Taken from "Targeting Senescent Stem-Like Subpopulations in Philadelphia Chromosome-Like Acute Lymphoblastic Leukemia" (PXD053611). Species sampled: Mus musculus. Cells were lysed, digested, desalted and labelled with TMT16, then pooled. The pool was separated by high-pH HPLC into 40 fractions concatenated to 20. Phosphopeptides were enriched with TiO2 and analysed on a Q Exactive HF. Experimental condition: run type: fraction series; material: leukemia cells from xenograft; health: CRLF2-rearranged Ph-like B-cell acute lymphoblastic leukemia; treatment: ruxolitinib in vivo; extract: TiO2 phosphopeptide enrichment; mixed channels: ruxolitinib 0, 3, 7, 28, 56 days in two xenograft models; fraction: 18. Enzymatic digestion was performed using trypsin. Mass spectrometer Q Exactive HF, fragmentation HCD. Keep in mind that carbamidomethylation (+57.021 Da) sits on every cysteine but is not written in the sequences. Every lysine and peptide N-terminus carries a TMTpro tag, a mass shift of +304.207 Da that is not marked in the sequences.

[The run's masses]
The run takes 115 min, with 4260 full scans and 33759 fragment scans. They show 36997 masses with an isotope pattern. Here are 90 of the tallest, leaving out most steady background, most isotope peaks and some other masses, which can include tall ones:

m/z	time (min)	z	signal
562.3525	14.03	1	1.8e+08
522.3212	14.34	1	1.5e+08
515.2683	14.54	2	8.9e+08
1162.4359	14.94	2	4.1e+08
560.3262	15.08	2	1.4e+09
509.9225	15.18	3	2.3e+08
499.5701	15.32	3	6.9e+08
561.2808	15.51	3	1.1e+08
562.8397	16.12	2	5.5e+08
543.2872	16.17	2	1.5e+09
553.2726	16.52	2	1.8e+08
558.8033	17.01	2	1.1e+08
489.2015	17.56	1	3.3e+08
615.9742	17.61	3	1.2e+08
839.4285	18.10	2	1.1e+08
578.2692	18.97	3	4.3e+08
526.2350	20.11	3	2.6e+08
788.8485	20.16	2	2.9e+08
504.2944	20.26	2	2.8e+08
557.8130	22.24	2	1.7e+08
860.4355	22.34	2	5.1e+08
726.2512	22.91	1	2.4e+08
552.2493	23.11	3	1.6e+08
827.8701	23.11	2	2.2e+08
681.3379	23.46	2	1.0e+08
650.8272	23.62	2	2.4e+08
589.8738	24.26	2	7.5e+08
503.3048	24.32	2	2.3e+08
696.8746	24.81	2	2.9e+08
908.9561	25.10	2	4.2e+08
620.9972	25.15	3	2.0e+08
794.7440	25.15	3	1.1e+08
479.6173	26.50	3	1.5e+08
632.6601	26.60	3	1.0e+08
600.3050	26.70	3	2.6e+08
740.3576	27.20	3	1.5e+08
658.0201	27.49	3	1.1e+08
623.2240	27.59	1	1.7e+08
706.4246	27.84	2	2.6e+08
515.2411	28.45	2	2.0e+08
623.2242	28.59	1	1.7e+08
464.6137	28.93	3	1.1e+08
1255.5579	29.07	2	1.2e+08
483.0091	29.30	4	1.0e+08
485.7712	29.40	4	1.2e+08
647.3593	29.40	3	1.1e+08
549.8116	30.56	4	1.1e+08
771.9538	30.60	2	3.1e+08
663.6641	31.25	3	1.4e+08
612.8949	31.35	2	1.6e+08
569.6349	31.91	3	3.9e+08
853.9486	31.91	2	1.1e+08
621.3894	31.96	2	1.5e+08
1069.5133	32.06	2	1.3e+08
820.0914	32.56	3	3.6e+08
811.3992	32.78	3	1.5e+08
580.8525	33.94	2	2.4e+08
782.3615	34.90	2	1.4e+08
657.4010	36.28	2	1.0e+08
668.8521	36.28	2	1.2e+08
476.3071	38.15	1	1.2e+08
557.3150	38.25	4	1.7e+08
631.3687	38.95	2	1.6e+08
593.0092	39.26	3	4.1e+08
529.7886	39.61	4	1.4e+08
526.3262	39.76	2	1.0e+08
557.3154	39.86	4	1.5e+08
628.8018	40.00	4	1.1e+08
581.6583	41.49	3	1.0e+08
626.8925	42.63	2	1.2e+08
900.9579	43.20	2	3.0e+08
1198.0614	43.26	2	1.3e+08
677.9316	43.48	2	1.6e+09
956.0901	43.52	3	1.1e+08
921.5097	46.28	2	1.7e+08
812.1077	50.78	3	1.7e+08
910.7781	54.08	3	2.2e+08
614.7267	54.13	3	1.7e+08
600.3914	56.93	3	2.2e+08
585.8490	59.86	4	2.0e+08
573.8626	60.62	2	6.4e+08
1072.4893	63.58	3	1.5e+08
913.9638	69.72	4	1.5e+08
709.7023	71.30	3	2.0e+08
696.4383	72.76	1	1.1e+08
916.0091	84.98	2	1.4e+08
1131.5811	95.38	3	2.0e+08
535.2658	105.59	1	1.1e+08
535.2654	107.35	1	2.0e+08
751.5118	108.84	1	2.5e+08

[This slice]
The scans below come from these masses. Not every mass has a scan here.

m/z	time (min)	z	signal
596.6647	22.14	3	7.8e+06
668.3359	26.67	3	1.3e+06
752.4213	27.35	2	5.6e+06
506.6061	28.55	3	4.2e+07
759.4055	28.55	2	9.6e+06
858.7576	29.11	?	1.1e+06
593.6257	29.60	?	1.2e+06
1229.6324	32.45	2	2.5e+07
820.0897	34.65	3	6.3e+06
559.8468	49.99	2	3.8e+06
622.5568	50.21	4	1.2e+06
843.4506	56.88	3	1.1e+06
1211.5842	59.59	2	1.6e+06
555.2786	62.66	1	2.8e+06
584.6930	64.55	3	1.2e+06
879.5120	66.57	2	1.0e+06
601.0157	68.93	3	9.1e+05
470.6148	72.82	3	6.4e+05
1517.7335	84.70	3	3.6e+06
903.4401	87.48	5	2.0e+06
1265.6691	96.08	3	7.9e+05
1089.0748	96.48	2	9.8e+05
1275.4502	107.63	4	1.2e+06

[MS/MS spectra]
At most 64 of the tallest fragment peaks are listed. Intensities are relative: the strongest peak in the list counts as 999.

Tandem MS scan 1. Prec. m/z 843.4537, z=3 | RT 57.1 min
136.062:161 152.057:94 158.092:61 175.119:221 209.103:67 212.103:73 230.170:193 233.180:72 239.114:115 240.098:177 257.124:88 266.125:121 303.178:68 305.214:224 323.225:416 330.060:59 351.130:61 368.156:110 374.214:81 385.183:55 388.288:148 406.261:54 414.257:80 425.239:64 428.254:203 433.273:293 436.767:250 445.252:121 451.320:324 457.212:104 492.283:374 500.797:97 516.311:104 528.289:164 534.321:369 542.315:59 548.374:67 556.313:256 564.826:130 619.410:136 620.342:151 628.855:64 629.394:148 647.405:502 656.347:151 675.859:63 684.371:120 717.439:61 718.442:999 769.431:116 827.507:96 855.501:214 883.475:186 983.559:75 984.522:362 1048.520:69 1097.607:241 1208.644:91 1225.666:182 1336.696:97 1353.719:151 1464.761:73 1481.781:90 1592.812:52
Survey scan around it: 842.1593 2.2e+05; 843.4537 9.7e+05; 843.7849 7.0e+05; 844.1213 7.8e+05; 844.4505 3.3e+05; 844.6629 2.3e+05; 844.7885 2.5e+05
Likeliest peptide: QTIAHQQQQLTNLQM[Oxidation]AAQR (firm)
Annotation:
y1-NH3 158.09
y1 175.12
internal AH 209.10
internal QQ 257.12
internal HQ 266.13
y2 303.18
cleaved tag 305.21
y3 374.21
internal QQQ 385.18
b5^2 428.25
b1 433.27
y4 445.25
b6^2 492.28
b2-H2O 516.31
y5-CH4SO 528.29
b2 534.32
b7^2 556.31
a3 619.41
b8^2 620.34
b3-H2O 629.39
b3 647.41
y6-CH4SO 656.35
b9-NH3^2 675.86
b9^2 684.37
b4 718.44
y7-CH4SO 769.43
a5 827.51
b5 855.50
y8-CH4SO 883.48
b6 983.56
y9-CH4SO 984.52
y9 1048.52
y10-CH4SO 1097.61
y11-CH4SO 1225.67
y12-CH4SO 1353.72
y13-CH4SO 1481.78

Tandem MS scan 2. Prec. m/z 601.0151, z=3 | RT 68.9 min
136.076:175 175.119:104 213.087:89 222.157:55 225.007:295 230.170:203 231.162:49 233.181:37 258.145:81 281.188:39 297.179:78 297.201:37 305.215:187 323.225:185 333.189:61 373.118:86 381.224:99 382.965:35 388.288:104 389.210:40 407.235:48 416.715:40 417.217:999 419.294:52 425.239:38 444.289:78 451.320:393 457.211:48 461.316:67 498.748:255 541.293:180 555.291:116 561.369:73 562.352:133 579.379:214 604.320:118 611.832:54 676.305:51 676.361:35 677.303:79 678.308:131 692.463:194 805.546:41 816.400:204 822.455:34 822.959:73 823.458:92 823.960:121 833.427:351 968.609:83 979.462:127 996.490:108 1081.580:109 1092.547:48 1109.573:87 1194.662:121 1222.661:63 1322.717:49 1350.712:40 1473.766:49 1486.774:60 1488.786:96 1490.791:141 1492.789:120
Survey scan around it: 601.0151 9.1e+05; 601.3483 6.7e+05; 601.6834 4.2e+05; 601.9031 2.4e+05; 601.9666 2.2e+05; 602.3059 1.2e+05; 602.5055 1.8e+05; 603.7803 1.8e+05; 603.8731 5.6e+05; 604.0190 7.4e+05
Likeliest peptide: RCPDYIIQK (firm)
Annotation:
Y immonium 136.08
internal PD 213.09
b1^2 231.16
cleaved tag 305.22
internal CPD 373.12
b4^2 417.22
y1 451.32
b1 461.32
b5^2 498.75
b6^2 555.29
y2-H2O 561.37
y2-NH3 562.35
y2 579.38
b2-NH3 604.32
b7^2 611.83
y3 692.46
y4 805.55
b4-NH3 816.40
b4 833.43
y5 968.61
b5-NH3 979.46
b5 996.49
a6 1081.58
b6-NH3 1092.55
b6 1109.57
a7 1194.66
b7 1222.66
y8-H2O 1322.72
b8 1350.71

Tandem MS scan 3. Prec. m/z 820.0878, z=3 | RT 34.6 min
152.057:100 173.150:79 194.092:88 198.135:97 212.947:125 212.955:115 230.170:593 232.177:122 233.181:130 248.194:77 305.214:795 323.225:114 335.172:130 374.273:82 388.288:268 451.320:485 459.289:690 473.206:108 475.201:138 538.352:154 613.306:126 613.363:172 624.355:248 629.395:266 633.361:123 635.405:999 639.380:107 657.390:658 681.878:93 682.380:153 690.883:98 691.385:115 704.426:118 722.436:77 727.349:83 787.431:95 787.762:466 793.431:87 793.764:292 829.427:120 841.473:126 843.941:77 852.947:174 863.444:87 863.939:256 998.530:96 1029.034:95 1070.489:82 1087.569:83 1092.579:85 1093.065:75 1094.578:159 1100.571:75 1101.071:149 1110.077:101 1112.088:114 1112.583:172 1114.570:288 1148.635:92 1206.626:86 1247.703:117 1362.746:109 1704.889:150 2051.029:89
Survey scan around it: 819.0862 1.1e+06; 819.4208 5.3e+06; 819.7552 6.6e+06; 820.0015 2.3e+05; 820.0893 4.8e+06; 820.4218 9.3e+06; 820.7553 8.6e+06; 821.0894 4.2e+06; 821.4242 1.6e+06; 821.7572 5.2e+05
Likeliest peptide: PGPTPSGTNVGSS[Phospho]GRSPSK (speculative); or PGPTPSGTNVGS[Phospho]SGRSPSK (speculative); or PGPTPSGTNVGSSGRS[Phospho]PSK (speculative); or PGPTPSGT[Phospho]NVGSSGRSPSK (speculative)
Annotation (first sequence):
cleaved tag 305.21
a1 374.27
y1 451.32
b2 459.29
y2 538.35
y10-H3PO4^2 624.36
a4 629.40
y3 635.41
b4-H2O 639.38
b4 657.39
y4-H2O 704.43
y4 722.44
precursor-H3PO4^3 787.43
b6 841.47
b16-H3PO4^2 863.44
y9-H3PO4 1148.64
y10-H3PO4 1247.70

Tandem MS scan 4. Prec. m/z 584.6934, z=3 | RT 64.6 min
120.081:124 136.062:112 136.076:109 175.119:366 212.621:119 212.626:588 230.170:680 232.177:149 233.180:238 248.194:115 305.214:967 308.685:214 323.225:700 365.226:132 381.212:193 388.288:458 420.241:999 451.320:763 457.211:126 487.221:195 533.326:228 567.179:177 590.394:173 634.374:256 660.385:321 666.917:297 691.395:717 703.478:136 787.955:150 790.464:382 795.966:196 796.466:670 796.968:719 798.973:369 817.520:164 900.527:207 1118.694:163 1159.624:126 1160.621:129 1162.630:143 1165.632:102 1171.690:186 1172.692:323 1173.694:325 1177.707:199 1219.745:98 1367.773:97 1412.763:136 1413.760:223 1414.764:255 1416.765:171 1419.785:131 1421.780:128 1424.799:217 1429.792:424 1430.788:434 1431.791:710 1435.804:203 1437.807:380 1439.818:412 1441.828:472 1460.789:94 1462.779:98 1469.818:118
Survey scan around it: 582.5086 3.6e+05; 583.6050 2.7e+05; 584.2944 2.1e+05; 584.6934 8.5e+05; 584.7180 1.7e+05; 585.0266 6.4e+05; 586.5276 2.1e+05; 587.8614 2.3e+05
Likeliest peptide: DLTGVQNLRK (firm)
Annotation:
cleaved tag 305.21
b1 420.24
y1 451.32
b2 533.33
y2-NH3 590.39
b3 634.37
y9^2 666.92
b4 691.40
y3-NH3 703.48
b5 790.46
y4-NH3 817.52
y7 1118.69
y8 1219.75

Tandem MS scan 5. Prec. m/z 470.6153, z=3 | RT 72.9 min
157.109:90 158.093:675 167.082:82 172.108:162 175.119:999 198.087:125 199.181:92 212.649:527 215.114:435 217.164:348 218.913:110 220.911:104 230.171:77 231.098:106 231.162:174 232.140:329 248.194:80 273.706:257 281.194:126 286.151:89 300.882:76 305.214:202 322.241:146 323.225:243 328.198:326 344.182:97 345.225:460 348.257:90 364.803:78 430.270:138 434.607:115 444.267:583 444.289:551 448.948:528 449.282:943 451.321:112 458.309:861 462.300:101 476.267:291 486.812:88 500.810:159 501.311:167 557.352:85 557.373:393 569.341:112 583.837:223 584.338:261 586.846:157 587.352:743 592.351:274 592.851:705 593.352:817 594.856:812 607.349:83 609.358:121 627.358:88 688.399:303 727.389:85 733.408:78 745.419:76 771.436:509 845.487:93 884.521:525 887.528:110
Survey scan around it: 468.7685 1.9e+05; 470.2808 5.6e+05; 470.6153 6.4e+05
Likeliest peptide: RLM[Oxidation]TEILGR via the M+1 peak (firm)
Annotation:
y1-H2O 157.11
y1-NH3 158.09
y1 175.12
y2-NH3 215.11
b1^2 231.16
y2 232.14
cleaved tag 305.21
y3-NH3 328.20
internal TEI 344.18
y3 345.23
precursor-CH4SO^3 448.95
precursor-CH4SO^3 isotope 449.28
y4 458.31
b5^2 476.27
b2-NH3 557.37
y5-H2O 569.34
y5 587.35
y6 688.40
y7-CH4SO 771.44
y8-CH4SO 884.52
b5-CH4SO 887.53

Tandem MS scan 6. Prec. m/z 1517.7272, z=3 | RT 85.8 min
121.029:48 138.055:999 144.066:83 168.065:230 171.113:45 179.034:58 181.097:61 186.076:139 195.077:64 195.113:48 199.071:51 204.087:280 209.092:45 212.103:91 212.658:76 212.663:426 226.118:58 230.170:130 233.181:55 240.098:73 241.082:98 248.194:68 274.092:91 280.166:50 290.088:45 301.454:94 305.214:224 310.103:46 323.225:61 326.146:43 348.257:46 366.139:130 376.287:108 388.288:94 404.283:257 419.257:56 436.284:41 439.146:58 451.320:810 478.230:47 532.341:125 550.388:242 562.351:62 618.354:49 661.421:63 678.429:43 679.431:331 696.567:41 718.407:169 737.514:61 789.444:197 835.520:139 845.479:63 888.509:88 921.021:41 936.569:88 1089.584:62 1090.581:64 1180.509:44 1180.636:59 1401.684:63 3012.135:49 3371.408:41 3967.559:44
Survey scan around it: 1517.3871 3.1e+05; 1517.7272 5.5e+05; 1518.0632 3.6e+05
Likeliest peptide: VQGEAVSNIQENTQT[Phospho]PTVQEESEEEEVDETGVEVK via the M+2 peak (tentative); or VQGEAVSNIQENTQTPTVQEES[Phospho]EEEEVDETGVEVK via the M+2 peak (speculative); or VQGEAVSNIQENT[Phospho]QTPTVQEESEEEEVDETGVEVK via the M+2 peak (speculative); or VQGEAVSNIQENTQTPT[Phospho]VQEESEEEEVDETGVEVK via the M+2 peak (speculative)
Annotation (first sequence):
cleaved tag 305.21
a1 376.29
b1 404.28
y1 451.32
b2 532.34
y2 550.39
y3-H2O 661.42
y3 679.43
b4 718.41
b5 789.44
y5 835.52
b6 888.51
y6 936.57
b8 1089.58
b8 isotope 1090.58
y8 1180.64

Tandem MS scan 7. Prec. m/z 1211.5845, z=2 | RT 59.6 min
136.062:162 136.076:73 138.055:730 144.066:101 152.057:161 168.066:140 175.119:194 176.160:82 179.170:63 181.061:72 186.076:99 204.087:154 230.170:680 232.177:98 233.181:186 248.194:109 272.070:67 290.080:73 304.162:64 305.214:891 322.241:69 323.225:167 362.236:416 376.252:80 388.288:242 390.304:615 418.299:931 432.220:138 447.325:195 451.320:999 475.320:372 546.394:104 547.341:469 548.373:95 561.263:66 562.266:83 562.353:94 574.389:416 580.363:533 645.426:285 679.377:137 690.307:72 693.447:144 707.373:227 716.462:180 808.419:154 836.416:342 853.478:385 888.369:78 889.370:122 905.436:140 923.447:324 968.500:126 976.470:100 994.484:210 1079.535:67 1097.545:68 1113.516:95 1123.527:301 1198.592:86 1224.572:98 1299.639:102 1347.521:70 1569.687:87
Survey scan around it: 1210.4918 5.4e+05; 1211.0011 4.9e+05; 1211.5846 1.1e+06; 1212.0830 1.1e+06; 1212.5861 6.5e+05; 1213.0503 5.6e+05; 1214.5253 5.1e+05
Likeliest peptide: IECESAETTEDCIEK (firm)
Annotation:
internal EC-H2O 272.07
internal EC 290.08
cleaved tag 305.21
a1 390.30
b1 418.30
y1 451.32
b2 547.34
y2-H2O 562.35
y2 580.36
a3 679.38
y3 693.45
b3 707.37
a4 808.42
b4 836.42
y4 853.48
b5-H2O 905.44
b5 923.45
y5 968.50
b6-H2O 976.47
b6 994.48
y6-H2O 1079.54
y6 1097.55
b7 1123.53
y7 1198.59
b8 1224.57
y8 1299.64
b11 1569.69

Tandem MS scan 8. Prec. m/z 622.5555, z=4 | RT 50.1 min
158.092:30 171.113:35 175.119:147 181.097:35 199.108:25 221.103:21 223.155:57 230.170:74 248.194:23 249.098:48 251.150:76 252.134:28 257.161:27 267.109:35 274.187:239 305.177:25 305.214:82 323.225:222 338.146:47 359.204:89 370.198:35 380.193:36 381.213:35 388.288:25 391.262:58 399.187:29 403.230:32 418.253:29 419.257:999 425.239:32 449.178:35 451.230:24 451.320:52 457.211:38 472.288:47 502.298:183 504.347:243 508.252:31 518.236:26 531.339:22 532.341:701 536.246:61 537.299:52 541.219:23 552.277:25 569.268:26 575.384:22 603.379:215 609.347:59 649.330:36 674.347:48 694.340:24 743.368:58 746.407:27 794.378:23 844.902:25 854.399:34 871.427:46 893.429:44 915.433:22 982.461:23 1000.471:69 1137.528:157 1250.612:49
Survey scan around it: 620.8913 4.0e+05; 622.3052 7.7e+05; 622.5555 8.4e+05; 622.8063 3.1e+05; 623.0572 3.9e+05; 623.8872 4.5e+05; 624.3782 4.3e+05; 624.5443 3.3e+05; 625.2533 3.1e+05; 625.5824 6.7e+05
Likeliest peptide: NIAPTAEHLHEQS[Phospho]GDVEVR via the M+1 peak (firm)
Annotation:
y1-NH3 158.09
internal PT-CO 171.11
y1 175.12
internal PT-H2O 181.10
internal PT 199.11
internal HL-CO 223.16
internal EH-H2O 249.10
internal HL 251.15
y2-NH3 257.16
internal EH 267.11
y2 274.19
cleaved tag 305.21
internal AEH 338.15
internal EHL 380.19
a1 391.26
internal PTAE 399.19
y3 403.23
b1 419.26
internal AEHL 451.23
y4 502.30
a2 504.35
internal LHEQ 508.25
b2 532.34
internal PTAEH 536.25
y9-NH3^2 541.22
y10-H3PO4^2 569.27
a3 575.38
b3 603.38
internal PTAEHL 649.33
y6 674.35
y12-H3PO4^2 694.34
y7-H3PO4 743.37
y14-H3PO4^2 794.38
y15-H3PO4^2 844.90
y8-H3PO4 871.43
y16-H3PO4^2 893.43
y9-H3PO4 1000.47
y10-H3PO4 1137.53
y11-H3PO4 1250.61

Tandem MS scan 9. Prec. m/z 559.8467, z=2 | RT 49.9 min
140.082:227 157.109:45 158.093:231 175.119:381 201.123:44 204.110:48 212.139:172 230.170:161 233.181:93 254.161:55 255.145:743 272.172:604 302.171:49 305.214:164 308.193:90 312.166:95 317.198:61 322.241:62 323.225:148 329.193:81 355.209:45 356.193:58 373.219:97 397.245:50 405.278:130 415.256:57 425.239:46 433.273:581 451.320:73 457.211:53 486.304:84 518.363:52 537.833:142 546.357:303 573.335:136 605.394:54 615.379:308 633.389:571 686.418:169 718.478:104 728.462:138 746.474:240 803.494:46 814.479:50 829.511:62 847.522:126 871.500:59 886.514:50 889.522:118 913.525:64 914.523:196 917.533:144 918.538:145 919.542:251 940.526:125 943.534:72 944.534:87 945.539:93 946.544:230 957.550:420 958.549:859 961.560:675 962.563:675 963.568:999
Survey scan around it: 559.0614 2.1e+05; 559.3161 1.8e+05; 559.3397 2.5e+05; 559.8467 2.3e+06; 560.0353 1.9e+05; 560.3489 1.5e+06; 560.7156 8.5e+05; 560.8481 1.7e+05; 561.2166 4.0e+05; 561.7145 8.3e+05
Likeliest peptide: QLSLTPR (good)
Annotation:
y1-H2O 157.11
y1-NH3 158.09
y1 175.12
internal LS 201.12
y2-H2O 254.16
y2-NH3 255.15
y2 272.17
internal SLT 302.17
cleaved tag 305.21
y3-H2O 355.21
y3-NH3 356.19
y3 373.22
a1 405.28
internal LSLT 415.26
b1 433.27
y4 486.30
a2 518.36
b2 546.36
y5 573.34
a3 605.39
b3-H2O 615.38
b3 633.39
y6 686.42
a4 718.48
b4-H2O 728.46
b4 746.47
b5-H2O 829.51
b5 847.52

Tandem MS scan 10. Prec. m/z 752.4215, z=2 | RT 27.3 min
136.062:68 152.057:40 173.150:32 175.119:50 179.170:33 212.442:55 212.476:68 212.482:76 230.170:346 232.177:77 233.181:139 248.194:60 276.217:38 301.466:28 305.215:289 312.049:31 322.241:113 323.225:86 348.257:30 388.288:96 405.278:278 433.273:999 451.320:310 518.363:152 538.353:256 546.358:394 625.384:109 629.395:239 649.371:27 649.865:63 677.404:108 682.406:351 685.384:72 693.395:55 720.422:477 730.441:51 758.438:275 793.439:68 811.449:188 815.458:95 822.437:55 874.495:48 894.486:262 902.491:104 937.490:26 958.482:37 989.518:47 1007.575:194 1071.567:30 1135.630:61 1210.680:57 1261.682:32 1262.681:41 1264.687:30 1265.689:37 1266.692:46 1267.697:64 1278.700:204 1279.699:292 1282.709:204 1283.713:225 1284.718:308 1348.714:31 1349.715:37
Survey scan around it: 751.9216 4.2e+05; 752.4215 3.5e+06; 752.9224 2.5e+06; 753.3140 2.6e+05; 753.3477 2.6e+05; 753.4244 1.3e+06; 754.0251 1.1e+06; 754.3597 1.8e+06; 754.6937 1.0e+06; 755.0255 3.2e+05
Likeliest peptide: QLM[Oxidation]EGSSK (firm)
Annotation:
cleaved tag 305.22
a1 405.28
b1 433.27
y1 451.32
a2 518.36
y2 538.35
b2 546.36
y3 625.38
b3-CH4SO 629.40
y4 682.41
b3 693.40
precursor-CH4SO^2 720.42
b4-CH4SO 758.44
y5-H2O 793.44
y5 811.45
b5-CH4SO 815.46
b4 822.44
y6-CH4SO 894.49
b6-CH4SO 902.49
y6 958.48
b7-CH4SO 989.52
y7-CH4SO 1007.58
y7 1071.57

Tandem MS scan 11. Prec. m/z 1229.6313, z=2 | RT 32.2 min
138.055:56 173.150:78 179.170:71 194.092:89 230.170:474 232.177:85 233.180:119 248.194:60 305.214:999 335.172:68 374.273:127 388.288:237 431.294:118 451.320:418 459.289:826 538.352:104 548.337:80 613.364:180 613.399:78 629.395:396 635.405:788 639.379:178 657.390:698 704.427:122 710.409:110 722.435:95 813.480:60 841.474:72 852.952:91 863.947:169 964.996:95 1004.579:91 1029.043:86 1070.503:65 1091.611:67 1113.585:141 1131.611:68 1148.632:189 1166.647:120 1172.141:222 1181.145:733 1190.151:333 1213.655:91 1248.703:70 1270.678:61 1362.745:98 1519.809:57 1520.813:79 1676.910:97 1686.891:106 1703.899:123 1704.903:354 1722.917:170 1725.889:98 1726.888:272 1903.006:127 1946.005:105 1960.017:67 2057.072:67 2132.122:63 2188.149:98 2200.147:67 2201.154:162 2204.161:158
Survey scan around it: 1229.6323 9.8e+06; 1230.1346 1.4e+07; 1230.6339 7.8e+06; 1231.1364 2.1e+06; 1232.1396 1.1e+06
Likeliest peptide: PGPTPSGTNVGSSGRS[Phospho]PSK (tentative); or PGPTPSGTNVGSS[Phospho]GRSPSK (tentative); or PGPTPSGTNVGS[Phospho]SGRSPSK (speculative)
Annotation (first sequence):
cleaved tag 305.21
a1 374.27
a2 431.29
y1 451.32
b2 459.29
y2 538.35
a4 629.40
y3 635.41
b4-H2O 639.38
b4 657.39
y4-H3PO4 704.43
a6 813.48
b6 841.47
y7-H3PO4 1004.58
y8-H3PO4 1091.61
b9 1113.59
y9-H3PO4 1148.63
y13-H3PO4 1519.81
y13-H3PO4 isotope 1520.81
y15-H3PO4 1703.90
b16-H3PO4 1725.89

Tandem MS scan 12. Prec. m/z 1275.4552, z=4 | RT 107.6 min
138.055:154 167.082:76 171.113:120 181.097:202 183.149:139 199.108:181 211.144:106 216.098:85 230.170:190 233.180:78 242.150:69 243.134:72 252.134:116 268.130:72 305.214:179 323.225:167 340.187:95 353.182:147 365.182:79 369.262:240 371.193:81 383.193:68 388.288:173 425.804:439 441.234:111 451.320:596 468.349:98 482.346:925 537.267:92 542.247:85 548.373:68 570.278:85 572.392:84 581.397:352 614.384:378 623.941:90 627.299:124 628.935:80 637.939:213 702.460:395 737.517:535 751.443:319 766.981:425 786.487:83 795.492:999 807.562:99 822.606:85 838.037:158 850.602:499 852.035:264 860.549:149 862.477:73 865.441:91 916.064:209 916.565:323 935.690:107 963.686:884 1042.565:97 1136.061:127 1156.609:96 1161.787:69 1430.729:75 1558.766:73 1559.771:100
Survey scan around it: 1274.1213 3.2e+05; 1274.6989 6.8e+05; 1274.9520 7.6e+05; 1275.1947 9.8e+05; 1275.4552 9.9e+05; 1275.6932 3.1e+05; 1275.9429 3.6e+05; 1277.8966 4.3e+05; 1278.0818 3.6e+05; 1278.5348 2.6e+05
Likeliest peptide: KIIPTLEEGLQLPSPTATSQLPLESDAVECLNYQHYK via the M+3 peak (good)
Annotation:
internal GL 171.11
internal PT-H2O 181.10
internal IP-CO 183.15
internal PT 199.11
internal IP 211.14
internal SQ 216.10
internal LQ 242.15
internal LE 243.13
cleaved tag 305.21
internal PLE 340.19
b1^2 369.26
internal PTAT 371.19
internal PSPT 383.19
b2^2 425.80
internal PTLE 441.23
y1 451.32
b3^2 482.35
internal PLESD 542.25
internal PTLEE 570.28
b5-H2O^2 572.39
b5^2 581.40
y2 614.38
internal PTLEEG 627.30
b6-H2O^2 628.94
b6^2 637.94
b7^2 702.46
b1 737.52
y3 751.44
b8^2 766.98
b9-H2O^2 786.49
b9^2 795.49
a2 822.61
b2 850.60
b10^2 852.04
y4-NH3 862.48
b11^2 916.06
b11^2 isotope 916.57
a3 935.69
b3 963.69
y5 1042.57
y6 1156.61
b5 1161.79
y9 1558.77
y9 isotope 1559.77

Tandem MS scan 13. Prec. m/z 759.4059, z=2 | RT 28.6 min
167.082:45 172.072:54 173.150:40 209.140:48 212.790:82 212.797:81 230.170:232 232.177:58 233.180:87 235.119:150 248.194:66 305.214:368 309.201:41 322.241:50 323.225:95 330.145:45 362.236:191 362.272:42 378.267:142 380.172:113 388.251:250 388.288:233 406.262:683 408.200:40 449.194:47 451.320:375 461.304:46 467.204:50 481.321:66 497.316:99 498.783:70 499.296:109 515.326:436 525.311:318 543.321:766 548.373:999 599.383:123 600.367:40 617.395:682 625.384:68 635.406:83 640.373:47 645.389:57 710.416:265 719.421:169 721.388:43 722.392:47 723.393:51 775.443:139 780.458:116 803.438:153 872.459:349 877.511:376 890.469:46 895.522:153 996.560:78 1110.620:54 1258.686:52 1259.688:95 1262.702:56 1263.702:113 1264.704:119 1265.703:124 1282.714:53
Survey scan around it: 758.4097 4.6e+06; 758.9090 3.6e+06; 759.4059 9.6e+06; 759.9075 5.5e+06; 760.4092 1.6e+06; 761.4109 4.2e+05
Likeliest peptide: THPYS[Phospho]PK (firm)
Annotation:
internal HP 235.12
cleaved tag 305.21
a1 378.27
b1 406.26
y1 451.32
a2 515.33
b2-H2O 525.31
b2 543.32
y2 548.37
y3-H3PO4 617.40
b3 640.37
precursor-H3PO4^2 710.42
a4 775.44
y4-H3PO4 780.46
b4 803.44
b5-H3PO4 872.46
y5-H3PO4 877.51

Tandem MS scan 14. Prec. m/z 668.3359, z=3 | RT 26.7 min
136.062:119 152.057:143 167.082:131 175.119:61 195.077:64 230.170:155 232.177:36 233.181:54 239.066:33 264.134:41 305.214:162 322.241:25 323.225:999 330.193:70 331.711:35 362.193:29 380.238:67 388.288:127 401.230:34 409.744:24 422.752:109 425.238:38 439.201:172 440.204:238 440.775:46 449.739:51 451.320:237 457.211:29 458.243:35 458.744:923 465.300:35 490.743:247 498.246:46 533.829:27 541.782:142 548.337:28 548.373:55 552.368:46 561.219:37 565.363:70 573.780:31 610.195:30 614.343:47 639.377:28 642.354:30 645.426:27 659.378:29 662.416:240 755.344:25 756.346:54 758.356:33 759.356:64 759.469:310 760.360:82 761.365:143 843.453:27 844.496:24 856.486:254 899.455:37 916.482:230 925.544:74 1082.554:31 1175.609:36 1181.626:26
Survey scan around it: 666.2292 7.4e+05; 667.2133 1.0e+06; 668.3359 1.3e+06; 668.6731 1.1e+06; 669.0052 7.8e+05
Likeliest peptide: M[Oxidation]RDAADPS[Phospho]PPNK (firm)
Annotation:
cleaved tag 305.21
y3^2 331.71
b3^2 362.19
y4^2 380.24
y1 451.32
b6^2 490.74
y2-NH3 548.34
y2 565.36
b8-H3PO4^2 573.78
b3-CH4SO 659.38
y3 662.42
y4 759.47
b6-CH4SO 916.48
y6-H3PO4 925.54

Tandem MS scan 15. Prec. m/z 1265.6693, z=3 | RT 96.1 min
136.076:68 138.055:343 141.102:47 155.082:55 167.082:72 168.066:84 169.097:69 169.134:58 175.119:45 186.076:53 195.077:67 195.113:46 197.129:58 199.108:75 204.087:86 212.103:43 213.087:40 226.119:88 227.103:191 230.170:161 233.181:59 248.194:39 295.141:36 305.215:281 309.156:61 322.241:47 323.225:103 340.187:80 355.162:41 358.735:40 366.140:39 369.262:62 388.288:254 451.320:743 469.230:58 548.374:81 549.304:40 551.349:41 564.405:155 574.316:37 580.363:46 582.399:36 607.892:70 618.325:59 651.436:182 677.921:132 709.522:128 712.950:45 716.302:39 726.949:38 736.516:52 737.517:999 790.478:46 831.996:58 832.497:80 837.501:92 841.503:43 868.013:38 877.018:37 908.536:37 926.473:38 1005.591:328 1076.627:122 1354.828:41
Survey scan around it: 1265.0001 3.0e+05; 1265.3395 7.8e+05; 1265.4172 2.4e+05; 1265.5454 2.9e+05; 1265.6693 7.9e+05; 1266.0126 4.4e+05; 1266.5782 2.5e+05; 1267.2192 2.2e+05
Likeliest peptide: KPPS[Phospho]TLAS[Phospho]PQTAPEIETSIAPAGESIK via the M+2 peak (speculative); or KPPST[Phospho]LAS[Phospho]PQTAPEIETSIAPAGESIK via the M+2 peak (speculative); or KPPS[Phospho]TLASPQTAPEIETS[Phospho]IAPAGESIK via the M+2 peak (speculative); or KPPS[Phospho]TLASPQTAPEIET[Phospho]SIAPAGESIK via the M+2 peak (speculative)
Annotation (first sequence):
internal AP-CO 141.10
internal AP 169.10
internal PP 195.11
internal PE-CO 199.11
internal PQ 226.12
internal PE 227.10
cleaved tag 305.22
internal PEI 340.19
internal PAGE 355.16
b1^2 369.26
y1 451.32
internal PEIE 469.23
b5-H3PO4^2 551.35
y2 564.41
b6-H3PO4^2 607.89
y3 651.44
a1 709.52
b1 737.52
y5 837.50
y6 908.54
y7 1005.59
y8 1076.63

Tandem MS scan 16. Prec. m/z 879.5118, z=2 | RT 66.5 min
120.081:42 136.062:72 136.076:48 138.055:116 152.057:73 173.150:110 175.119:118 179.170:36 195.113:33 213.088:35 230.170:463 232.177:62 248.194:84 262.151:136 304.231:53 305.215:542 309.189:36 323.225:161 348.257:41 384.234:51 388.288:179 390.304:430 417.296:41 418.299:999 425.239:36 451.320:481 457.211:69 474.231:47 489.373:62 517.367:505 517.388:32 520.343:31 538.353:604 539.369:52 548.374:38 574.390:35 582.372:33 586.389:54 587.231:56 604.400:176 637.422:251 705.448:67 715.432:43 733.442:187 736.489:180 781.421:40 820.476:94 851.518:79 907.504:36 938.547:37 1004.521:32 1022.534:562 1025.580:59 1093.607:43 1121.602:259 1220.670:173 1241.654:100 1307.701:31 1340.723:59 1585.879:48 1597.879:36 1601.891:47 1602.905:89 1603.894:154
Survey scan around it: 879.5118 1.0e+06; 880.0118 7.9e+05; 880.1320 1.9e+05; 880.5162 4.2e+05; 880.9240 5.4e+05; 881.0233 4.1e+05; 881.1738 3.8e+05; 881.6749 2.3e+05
Likeliest peptide: LVSESSDVVSK (firm)
Annotation:
cleaved tag 305.22
a1 390.30
b1 418.30
y1 451.32
a2 489.37
b2 517.37
y2-H2O 520.34
y2 538.35
b3-H2O 586.39
b3 604.40
y3 637.42
a4 705.45
b4-H2O 715.43
b4 733.44
y4 736.49
b5 820.48
y5 851.52
b6 907.50
y6 938.55
b7-H2O 1004.52
b7 1022.53
y7 1025.58
a8 1093.61
b8 1121.60
b9 1220.67
y9 1241.65
b10 1307.70
y10 1340.72

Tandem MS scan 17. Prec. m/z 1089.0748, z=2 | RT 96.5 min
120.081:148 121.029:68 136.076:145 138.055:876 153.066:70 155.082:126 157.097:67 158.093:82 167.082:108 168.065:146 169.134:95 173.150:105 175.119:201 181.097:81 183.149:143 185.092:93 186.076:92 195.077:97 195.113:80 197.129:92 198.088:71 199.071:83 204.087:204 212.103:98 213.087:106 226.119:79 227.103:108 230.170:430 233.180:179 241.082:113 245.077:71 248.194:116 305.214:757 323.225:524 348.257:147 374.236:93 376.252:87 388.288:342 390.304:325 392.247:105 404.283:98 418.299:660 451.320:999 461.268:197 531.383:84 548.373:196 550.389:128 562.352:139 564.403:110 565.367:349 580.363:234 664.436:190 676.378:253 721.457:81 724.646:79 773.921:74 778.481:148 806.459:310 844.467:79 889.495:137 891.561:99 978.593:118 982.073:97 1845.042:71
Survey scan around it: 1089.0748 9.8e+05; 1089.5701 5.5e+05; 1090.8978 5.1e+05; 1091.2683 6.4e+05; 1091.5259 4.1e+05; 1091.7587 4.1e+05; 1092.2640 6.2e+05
Likeliest peptide: IFVGGLSPDT[Phospho]PEEK (firm)
Annotation:
F immonium 120.08
cleaved tag 305.21
a1 390.30
b1 418.30
y1 451.32
y2-H2O 562.35
b2 565.37
y2 580.36
b3 664.44
b4 721.46
b5 778.48
y4 806.46
y5-H3PO4 889.50
b6 891.56
b7 978.59

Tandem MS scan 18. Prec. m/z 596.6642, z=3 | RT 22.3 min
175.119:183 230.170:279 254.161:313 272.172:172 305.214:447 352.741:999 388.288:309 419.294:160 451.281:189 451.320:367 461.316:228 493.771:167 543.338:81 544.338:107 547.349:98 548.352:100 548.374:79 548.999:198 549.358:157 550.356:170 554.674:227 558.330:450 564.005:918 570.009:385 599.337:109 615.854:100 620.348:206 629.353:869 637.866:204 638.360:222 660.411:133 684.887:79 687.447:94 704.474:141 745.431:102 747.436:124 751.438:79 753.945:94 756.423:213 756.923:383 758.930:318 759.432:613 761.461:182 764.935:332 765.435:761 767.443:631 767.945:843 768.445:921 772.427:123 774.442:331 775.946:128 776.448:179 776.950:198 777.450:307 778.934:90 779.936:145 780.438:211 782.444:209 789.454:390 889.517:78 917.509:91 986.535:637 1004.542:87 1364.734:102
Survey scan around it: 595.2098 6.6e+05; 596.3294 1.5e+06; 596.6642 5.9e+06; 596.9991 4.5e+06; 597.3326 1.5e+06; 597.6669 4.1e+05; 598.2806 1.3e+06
Likeliest peptide: RAQEQS[Phospho]PRK (firm)
Annotation:
cleaved tag 305.21
y3^2 352.74
y5-H3PO4^2 451.28
y1 451.32
b1 461.32
b6-H3PO4^2 493.77
precursor-H3PO4^3 564.01
b8-H3PO4^2 620.35
b3 660.41
y3-NH3 687.45
y3 704.47
a4 761.46
b4-NH3 772.43
b4 789.45
a5 889.52
b5 917.51
b6-H3PO4 986.54

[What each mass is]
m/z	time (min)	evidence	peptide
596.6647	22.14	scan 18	RAQEQS[Phospho]PRK
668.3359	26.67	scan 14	M[Oxidation]RDAADPS[Phospho]PPNK
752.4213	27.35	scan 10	QLM[Oxidation]EGSSK
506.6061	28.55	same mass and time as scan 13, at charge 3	THPYS[Phospho]PK
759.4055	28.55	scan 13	THPYS[Phospho]PK
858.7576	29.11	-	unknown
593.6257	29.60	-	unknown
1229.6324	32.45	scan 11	PGPTPSGTNVGSSGRS[Phospho]PSK (site uncertain)
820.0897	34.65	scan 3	PGPTPSGTNVGSS[Phospho]GRSPSK (site uncertain)
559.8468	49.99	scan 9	QLSLTPR
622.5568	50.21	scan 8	NIAPTAEHLHEQS[Phospho]GDVEVR via the M+1 peak
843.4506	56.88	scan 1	QTIAHQQQQLTNLQM[Oxidation]AAQR
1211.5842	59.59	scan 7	IECESAETTEDCIEK
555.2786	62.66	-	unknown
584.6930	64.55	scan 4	DLTGVQNLRK
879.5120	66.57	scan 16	LVSESSDVVSK
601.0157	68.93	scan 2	RCPDYIIQK
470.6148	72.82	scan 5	RLM[Oxidation]TEILGR via the M+1 peak
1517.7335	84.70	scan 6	VQGEAVSNIQENTQT[Phospho]PTVQEESEEEEVDETGVEVK via the M+2 peak (site uncertain)
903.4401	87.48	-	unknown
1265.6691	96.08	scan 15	KPPS[Phospho]TLAS[Phospho]PQTAPEIETSIAPAGESIK via the M+2 peak (only a guess)
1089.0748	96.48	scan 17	IFVGGLSPDT[Phospho]PEEK
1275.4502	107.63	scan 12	KIIPTLEEGLQLPSPTATSQLPLESDAVECLNYQHYK via the M+3 peak